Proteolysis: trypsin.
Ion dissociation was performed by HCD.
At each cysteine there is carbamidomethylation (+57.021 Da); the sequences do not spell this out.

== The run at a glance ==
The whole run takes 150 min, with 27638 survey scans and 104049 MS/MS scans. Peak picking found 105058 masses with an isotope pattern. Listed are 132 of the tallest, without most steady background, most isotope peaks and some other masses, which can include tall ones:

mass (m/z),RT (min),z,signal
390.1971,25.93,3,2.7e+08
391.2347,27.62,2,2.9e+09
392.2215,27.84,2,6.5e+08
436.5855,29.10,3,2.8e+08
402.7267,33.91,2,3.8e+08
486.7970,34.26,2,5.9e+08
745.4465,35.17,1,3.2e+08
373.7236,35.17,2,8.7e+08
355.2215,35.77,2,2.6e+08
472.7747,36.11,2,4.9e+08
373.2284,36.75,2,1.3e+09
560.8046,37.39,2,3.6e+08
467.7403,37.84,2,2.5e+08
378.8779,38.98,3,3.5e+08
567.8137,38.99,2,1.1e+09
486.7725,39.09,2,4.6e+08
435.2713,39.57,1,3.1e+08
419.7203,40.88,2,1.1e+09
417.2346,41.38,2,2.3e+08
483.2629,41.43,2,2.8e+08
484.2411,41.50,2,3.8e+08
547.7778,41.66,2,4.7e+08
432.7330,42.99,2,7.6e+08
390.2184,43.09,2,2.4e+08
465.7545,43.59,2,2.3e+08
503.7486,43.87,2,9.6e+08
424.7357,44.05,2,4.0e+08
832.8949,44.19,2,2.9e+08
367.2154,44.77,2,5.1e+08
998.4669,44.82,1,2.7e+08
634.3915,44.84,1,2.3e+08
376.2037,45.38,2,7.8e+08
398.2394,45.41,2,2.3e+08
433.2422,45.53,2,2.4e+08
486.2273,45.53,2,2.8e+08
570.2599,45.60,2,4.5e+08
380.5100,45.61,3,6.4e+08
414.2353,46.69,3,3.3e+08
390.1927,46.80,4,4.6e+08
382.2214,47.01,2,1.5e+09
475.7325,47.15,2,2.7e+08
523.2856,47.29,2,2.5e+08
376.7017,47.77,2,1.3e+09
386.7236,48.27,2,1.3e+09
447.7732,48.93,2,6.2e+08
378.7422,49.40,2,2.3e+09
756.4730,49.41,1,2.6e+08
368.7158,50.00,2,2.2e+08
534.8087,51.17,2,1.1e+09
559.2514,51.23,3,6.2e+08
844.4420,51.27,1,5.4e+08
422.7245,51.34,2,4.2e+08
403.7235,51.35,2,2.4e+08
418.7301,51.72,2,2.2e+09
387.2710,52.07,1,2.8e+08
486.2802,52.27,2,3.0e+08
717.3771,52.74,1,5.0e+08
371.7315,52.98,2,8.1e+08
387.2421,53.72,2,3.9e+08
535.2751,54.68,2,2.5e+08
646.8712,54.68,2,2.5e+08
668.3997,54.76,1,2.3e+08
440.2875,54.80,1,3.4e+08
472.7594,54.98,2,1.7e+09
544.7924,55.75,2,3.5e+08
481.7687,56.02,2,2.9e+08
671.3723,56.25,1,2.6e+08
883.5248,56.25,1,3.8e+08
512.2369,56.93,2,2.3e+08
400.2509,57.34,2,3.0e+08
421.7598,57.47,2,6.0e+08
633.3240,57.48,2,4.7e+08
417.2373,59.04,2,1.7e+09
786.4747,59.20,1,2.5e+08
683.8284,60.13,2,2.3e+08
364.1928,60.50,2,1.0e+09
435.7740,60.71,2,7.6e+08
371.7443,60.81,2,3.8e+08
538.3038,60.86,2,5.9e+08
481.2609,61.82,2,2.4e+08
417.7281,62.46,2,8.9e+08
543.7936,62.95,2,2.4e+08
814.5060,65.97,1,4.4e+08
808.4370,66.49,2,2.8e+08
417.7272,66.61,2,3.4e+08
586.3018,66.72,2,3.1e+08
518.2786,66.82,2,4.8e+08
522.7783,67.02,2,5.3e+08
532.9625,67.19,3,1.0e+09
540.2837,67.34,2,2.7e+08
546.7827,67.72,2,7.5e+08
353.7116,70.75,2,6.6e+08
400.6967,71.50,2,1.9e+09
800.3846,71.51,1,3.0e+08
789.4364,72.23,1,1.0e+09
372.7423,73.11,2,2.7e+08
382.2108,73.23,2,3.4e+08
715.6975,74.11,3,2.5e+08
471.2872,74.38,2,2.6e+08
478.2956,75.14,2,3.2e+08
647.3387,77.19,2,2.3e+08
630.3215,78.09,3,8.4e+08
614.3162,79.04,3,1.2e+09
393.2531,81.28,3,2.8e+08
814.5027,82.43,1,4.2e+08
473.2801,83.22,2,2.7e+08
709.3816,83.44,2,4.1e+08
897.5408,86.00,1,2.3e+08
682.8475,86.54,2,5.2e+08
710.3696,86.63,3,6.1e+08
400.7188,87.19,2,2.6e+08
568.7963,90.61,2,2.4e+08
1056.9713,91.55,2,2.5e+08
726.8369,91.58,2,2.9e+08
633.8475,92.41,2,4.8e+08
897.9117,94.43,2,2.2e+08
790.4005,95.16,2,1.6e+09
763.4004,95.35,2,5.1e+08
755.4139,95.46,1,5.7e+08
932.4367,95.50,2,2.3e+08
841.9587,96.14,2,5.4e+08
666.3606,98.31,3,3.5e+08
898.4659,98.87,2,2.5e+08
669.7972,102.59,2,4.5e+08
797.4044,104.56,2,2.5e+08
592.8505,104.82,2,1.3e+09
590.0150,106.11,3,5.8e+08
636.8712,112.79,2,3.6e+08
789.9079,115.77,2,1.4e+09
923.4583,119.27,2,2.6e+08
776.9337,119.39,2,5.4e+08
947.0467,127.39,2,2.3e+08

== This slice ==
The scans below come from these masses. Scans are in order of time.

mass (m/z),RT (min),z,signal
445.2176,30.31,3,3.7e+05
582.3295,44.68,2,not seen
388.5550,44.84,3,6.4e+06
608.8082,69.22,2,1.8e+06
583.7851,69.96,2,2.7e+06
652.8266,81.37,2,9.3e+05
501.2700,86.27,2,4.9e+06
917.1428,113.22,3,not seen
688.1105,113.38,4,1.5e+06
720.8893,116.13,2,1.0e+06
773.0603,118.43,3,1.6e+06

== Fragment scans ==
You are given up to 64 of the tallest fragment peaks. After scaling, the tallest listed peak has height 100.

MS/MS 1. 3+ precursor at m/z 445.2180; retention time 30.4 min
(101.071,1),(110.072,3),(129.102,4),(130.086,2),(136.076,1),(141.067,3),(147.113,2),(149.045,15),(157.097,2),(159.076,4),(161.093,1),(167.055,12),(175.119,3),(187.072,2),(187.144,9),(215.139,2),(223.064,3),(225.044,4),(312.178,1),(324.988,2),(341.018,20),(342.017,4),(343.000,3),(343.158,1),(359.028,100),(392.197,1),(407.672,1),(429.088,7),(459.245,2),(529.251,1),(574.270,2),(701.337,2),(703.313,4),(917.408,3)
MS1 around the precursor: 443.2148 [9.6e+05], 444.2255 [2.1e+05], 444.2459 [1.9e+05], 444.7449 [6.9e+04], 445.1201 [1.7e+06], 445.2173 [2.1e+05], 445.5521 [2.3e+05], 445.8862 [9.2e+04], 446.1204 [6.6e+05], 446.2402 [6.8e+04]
Assignment: TLTTSETAHNMK
Match confidence: strong
Fragment ions: a2 (187.144), y1-H2O (129.102), Imm-H (110.072), y8 (917.408), y1-NH3 (130.086), y1 (147.113), b2 (215.139), y6 (701.337), y4 (529.251), y3 (392.197)

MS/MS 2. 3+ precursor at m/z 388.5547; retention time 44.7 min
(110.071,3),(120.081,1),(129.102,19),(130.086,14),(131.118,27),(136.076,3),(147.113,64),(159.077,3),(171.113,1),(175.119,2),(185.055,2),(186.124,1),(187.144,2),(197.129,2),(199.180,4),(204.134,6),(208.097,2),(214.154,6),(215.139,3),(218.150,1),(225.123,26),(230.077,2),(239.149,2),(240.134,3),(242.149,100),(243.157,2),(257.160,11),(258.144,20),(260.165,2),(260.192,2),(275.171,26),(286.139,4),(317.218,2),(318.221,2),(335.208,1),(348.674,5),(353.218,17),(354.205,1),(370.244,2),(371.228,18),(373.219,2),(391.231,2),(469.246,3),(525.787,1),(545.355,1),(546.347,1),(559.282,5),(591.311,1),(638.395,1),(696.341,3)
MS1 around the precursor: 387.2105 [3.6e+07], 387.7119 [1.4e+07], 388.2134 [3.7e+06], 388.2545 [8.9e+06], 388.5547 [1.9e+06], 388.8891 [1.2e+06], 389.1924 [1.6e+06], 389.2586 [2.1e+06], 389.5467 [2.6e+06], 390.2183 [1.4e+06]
Assignment: IIGAIHGEPTR
Match confidence: strong
Fragment ions: y6^2+ (348.674), y5 (559.282), a2 (199.180), y9^2+ (469.246), y6 (696.341), Imm-H (110.071), y1 (175.119), y3 (373.219), y10^2+ (525.787)

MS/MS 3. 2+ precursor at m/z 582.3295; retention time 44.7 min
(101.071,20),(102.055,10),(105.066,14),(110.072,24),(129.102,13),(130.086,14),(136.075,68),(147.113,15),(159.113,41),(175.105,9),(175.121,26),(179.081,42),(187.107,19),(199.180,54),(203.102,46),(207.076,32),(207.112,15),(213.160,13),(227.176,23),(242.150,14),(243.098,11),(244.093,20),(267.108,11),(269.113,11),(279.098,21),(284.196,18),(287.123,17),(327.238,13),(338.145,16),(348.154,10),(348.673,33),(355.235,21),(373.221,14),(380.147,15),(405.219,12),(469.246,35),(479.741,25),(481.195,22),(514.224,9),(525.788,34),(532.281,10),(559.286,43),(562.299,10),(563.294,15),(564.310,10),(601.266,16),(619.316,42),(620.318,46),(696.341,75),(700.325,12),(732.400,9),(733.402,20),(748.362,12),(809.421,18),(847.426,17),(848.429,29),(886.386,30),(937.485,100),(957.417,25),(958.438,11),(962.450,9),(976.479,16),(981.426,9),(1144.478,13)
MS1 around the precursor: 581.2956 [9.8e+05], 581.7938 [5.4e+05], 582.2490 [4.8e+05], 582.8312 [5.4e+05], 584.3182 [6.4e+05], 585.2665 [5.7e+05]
The same neutral mass as scan 2, at another charge and at about the same time. Shared peaks include scan 2's y1, y3, y5, y6, y6^2+, y9^2+ and y10^2+.
Assignment: IIGAIHGEPTR
Match confidence: very strong
Fragment ions: y9 (937.485), y6 (696.341), a2 (199.180), y5 (559.286), y9^2+ (469.246), y10^2+ (525.788), y6^2+ (348.673), y1 (175.121), Imm-H (110.072), b2 (227.176), b4 (355.235), b3 (284.196), y7 (809.421), y3 (373.221), internal IGA (242.150), a4 (327.238), y7^2+ (405.219), Imm-E (102.055)

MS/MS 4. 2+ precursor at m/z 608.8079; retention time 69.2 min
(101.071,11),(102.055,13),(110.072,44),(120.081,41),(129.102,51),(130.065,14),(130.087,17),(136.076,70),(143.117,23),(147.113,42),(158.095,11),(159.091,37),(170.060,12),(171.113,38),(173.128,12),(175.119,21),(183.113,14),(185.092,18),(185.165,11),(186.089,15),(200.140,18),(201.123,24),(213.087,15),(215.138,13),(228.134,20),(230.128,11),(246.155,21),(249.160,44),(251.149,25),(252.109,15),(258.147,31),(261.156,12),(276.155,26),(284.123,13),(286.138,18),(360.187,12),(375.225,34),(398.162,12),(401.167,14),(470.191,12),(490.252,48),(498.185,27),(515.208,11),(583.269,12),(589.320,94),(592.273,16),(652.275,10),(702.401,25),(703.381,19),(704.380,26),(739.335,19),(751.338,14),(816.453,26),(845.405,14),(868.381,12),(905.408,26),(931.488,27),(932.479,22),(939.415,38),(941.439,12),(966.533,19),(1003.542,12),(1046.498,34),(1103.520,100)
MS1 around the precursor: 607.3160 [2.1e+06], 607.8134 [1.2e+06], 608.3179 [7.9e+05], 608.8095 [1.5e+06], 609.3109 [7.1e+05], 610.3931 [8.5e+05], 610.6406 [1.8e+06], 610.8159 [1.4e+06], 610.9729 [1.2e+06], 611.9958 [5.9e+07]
Assignment: LGDDNIVDVEK
Match confidence: very strong
Fragment ions: y10 (1103.520), y5 (589.320), y1-H2O (129.102), y4 (490.252), y1 (147.113), b2 (171.113), y9 (1046.498), y3 (375.225), a3 (258.147), b5-NH3 (498.185), y8 (931.488), y7 (816.453), y2 (276.155), y6 (702.401), a2 (143.117), internal NI (228.134), internal NI-CO (200.140), b3 (286.138), y1-NH3 (130.087), b4 (401.167), Imm-E (102.055), b5 (515.208)

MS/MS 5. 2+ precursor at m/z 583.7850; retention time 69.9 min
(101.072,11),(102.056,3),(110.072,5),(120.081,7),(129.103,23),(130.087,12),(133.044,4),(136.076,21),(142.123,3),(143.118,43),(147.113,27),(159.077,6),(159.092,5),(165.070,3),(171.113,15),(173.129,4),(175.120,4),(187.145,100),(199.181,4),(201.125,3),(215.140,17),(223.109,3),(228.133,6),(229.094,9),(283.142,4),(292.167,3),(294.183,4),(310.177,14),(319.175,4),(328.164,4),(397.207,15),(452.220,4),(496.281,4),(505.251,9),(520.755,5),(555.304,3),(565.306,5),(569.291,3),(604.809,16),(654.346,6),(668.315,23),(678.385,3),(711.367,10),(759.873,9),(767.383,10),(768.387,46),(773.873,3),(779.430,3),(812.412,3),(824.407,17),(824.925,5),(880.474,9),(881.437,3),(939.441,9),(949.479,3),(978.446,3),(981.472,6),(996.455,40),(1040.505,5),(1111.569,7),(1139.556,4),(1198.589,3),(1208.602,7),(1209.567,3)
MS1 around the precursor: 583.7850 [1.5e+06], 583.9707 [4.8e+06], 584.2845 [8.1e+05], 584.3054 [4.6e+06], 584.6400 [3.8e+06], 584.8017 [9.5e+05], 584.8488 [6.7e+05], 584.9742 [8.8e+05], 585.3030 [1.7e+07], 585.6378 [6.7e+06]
Assignment: AVGDGVYWSGR
Match confidence: very strong
Fragment ions: a2 (143.118), y9 (996.455), y5 (668.315), Imm-Y (136.076), y7 (824.407), b2 (171.113), y6 (767.383), y4 (505.251), y8 (939.441), b3 (228.133), Imm-W (159.092), y1 (175.120), y3 (319.175), y9-H2O (978.446)

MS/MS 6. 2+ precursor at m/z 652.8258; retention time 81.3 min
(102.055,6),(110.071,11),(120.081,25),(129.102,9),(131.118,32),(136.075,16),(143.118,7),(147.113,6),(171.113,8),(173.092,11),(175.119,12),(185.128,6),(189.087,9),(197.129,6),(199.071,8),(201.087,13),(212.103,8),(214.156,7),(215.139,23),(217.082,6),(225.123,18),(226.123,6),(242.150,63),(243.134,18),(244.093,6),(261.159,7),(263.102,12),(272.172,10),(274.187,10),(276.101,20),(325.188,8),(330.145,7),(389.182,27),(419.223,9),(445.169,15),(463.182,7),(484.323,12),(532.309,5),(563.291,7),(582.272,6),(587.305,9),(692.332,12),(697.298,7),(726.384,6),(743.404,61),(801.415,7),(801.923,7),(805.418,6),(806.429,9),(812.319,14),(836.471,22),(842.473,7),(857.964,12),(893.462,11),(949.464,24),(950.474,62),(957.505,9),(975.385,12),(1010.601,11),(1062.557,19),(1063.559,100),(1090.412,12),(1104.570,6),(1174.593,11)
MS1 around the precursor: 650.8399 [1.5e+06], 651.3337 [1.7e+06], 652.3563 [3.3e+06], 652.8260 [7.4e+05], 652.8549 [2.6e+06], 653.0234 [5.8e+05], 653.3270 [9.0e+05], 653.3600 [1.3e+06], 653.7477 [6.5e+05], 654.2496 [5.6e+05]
Assignment: EAFDVPNIGTNK
Match confidence: very strong
Fragment ions: y7 (743.404), Imm-F (120.081), b4-H2O (445.169), b2 (201.087), a2 (173.092), y4 (419.223), y1-H2O (129.102), y9 (957.505), internal PNI (325.188), b4 (463.182), y2 (261.159), b3-H2O (330.145), y8 (842.473), y1 (147.113), y10 (1104.570), a1 (102.055), y7-NH3 (726.384), y5 (532.309)

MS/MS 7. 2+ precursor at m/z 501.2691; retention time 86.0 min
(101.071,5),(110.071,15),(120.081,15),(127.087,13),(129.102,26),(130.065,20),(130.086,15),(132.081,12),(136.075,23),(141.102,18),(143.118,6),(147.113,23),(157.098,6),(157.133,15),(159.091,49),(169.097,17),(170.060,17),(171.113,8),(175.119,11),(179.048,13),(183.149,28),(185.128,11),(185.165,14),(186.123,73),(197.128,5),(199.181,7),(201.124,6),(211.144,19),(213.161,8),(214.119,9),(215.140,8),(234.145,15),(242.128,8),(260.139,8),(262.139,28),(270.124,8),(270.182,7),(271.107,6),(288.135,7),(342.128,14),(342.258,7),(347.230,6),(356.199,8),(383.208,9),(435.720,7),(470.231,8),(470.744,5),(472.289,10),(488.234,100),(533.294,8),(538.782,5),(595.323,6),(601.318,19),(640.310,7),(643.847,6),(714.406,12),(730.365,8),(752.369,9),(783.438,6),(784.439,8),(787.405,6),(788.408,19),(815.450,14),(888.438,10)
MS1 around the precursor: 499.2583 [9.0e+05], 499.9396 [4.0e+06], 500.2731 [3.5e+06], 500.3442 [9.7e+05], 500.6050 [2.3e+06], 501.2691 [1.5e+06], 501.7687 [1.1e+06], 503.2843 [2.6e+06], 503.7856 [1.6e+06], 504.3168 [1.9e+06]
Assignment: WTLIPEDK
Match confidence: very strong
Fragment ions: y4 (488.234), Imm-W (159.091), y2 (262.139), y1-H2O (129.102), y1 (147.113), y5 (601.318), y1-NH3 (130.086), internal PED (342.128), y7 (815.450), y6 (714.406), b3-H2O (383.208), a2 (260.139), b2-H2O (270.124), b2 (288.135)

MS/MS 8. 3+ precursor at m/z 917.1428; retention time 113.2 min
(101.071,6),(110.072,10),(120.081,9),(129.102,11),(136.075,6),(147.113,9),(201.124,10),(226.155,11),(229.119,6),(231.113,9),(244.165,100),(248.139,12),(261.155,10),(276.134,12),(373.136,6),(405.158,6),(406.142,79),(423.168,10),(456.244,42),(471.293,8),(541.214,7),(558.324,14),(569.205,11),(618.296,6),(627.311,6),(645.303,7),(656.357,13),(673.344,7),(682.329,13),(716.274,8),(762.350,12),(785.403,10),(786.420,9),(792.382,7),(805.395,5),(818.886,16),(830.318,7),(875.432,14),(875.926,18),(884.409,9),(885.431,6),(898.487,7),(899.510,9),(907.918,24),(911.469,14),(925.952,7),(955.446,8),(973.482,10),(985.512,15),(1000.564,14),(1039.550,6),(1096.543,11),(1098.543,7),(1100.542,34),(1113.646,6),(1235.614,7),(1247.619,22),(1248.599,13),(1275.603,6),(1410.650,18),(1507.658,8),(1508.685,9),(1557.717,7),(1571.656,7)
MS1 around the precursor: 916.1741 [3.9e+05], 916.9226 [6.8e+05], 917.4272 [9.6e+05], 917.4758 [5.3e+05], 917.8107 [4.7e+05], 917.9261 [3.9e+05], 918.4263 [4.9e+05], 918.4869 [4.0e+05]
Assignment: DISEARPDITHQCLLTLLDSPINK
Match confidence: very strong
Fragment ions: b15^2+ isotope (875.926), b14^2+ (818.886), y5 (558.324), parent-NH3^3+ (911.469), b15^2+ (875.432), y9 (1000.564), b12^2+ (682.329), b13^2+ (762.350), y1-H2O (129.102), b19^2+ (1096.543), y2 (261.155), Imm-H (110.072), a2 (201.124), b17-H2O^2+ (973.482), y1 (147.113), b8 (884.409), y8 (899.510), y4 (471.293), b16^2+ (925.952), b11 (1235.614), y6 (673.344), b10 (1098.543), y10 (1113.646), y18^2+ (1039.550), b2 (229.119), Imm-Q (101.071), b11^2+ (618.296)

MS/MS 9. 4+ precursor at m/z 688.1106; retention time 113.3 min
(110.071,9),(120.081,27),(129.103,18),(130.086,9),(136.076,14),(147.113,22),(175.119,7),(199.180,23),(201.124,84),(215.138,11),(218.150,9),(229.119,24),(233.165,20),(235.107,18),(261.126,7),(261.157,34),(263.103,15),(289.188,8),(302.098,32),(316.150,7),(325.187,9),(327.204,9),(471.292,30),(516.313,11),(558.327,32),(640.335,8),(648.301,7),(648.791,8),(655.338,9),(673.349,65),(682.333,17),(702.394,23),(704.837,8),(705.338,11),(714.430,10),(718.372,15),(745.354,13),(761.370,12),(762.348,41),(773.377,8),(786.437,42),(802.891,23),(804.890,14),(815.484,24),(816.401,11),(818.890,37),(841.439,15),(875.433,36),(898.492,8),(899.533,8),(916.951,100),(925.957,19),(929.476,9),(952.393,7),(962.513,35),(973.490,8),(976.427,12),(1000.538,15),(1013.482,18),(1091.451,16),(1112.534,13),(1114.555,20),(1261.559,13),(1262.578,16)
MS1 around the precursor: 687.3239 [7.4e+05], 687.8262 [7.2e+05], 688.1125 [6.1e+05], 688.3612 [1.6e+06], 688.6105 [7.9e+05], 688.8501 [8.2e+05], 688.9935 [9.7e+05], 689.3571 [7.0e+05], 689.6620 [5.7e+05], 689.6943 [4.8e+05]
The same neutral mass as scan 8, in a different charge state and at about the same time. Recurring here: scan 8's b14^2+, b15^2+, b16^2+, y1, y2, y4, y5 and y6.
Assignment: DISEARPDITHQCLLTLLDSPINK
Match confidence: very strong
Fragment ions: b16-H2O^2+ (916.951), a2 (201.124), y6 (673.349), y7 (786.437), b13^2+ (762.348), b14^2+ (818.890), b15^2+ (875.433), y2 (261.157), y5 (558.327), y4 (471.292), b2 (229.119), y1 (147.113), b16^2+ (925.957), y1-H2O (129.103), b12^2+ (682.333), internal IT (215.138), b17^3+ (655.338), y1-NH3 (130.086), internal PIN (325.187), Imm-H (110.071), b17-H2O^2+ (973.490), b3 (316.150)

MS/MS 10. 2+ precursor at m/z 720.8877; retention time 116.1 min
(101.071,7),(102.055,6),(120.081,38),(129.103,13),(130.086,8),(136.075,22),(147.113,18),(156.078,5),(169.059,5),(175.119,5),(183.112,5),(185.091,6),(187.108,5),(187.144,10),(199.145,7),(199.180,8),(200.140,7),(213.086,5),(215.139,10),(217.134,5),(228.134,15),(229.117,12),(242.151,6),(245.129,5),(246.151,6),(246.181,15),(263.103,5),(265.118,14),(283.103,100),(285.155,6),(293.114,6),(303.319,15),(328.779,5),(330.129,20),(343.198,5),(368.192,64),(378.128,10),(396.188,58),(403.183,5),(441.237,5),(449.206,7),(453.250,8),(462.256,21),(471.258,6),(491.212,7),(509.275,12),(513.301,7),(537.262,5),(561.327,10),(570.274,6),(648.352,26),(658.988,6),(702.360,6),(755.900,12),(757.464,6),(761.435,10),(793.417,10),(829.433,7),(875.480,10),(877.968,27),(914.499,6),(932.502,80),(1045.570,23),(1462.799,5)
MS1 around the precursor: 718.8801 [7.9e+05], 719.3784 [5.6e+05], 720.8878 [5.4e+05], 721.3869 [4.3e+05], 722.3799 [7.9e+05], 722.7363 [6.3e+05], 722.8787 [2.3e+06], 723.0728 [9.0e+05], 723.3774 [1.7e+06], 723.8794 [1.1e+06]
Assignment: [Gln->pyro-Glu]-QGNLLGNISVTDVK
Match confidence: moderate
Competing matches: [Gln->pyro-Glu]-QGNLIGNISVTDVK (very weak)
Mass alone cannot separate the I and L versions.
Fragment ions, assuming the first: b3 (283.103), y9 (932.502), a4 (368.192), b4 (396.188), y6 (648.352), y4 (462.256), y1 (147.113), y2 (246.181), internal NL (228.134), y1-H2O (129.103), b5 (509.275), y5 (561.327), y8 (875.480), y7 (761.435), b8 (793.417), y1-NH3 (130.086), Imm-Q (101.071), internal NL-CO (200.140), internal GNL (285.155), y9-H2O (914.499), internal SVTD (403.183), y3-H2O (343.198), b2 (169.059), internal SV (187.108)

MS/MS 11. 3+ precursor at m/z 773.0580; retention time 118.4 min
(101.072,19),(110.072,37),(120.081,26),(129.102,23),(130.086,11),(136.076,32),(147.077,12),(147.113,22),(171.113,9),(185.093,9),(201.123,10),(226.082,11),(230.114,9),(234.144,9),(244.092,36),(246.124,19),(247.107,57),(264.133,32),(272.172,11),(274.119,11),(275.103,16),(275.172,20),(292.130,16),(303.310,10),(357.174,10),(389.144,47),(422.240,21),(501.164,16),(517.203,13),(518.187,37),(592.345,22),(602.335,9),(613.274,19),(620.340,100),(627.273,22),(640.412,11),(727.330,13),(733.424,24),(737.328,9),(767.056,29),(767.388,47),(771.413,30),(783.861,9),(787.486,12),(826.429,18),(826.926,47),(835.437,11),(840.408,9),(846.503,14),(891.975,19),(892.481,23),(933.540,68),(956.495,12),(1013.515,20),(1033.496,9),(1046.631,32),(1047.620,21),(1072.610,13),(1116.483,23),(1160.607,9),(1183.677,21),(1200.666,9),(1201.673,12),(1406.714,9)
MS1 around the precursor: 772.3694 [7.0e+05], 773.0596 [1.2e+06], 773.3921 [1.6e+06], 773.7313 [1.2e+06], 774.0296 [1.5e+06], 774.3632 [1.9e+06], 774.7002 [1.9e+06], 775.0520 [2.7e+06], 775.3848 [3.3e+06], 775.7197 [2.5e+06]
Assignment: QYNEIQGWDHLSLLPTFGAK
Match confidence: very strong
Fragment ions: y6 (620.340), y9 (933.540), y15-NH3^2+ (826.926), parent-NH3^3+ (767.388), b3-NH3 (389.144), b4-NH3 (518.187), Imm-H (110.072), internal NE (244.092), a2 (264.133), y10 (1046.631), Imm-Y (136.076), y14^2+ (771.413), parent-H2O^3+ (767.056), Imm-F (120.081), y7 (733.424), y16^2+ isotope (892.481), b9-H2O (1116.483), y1-H2O (129.102), y11^2+ (592.345), y1 (147.113), b10-H2O^2+ (627.273), y4 (422.240), y11 (1183.677), y18^2+ (1013.515), y3 (275.172), y16^2+ (891.975), a1 (101.072), y15-H2O^2+ (826.429), b2-NH3 (275.103), b2 (292.130), y8 (846.503), b12-H2O^2+ (727.330), b4-H2O (517.203), y17^2+ (956.495), y15^2+ (835.437), b2-H2O (274.119), internal NE-H2O (226.082), y1-NH3 (130.086), y2-NH3 (201.123), internal NEI (357.174), b14-H2O^2+ (840.408), y6-H2O (602.335), b13-H2O^2+ (783.861)

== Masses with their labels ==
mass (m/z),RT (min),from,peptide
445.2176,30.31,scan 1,TLTTSETAHNMK
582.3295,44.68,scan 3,IIGAIHGEPTR
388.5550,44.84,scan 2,IIGAIHGEPTR
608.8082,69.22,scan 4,LGDDNIVDVEK
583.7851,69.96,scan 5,AVGDGVYWSGR
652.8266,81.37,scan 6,EAFDVPNIGTNK
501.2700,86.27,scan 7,WTLIPEDK
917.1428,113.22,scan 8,DISEARPDITHQCLLTLLDSPINK
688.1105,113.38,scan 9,DISEARPDITHQCLLTLLDSPINK
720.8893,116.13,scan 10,[Gln->pyro-Glu]-QGNLLGNISVTDVK (I or L uncertain)
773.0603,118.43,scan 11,QYNEIQGWDHLSLLPTFGAK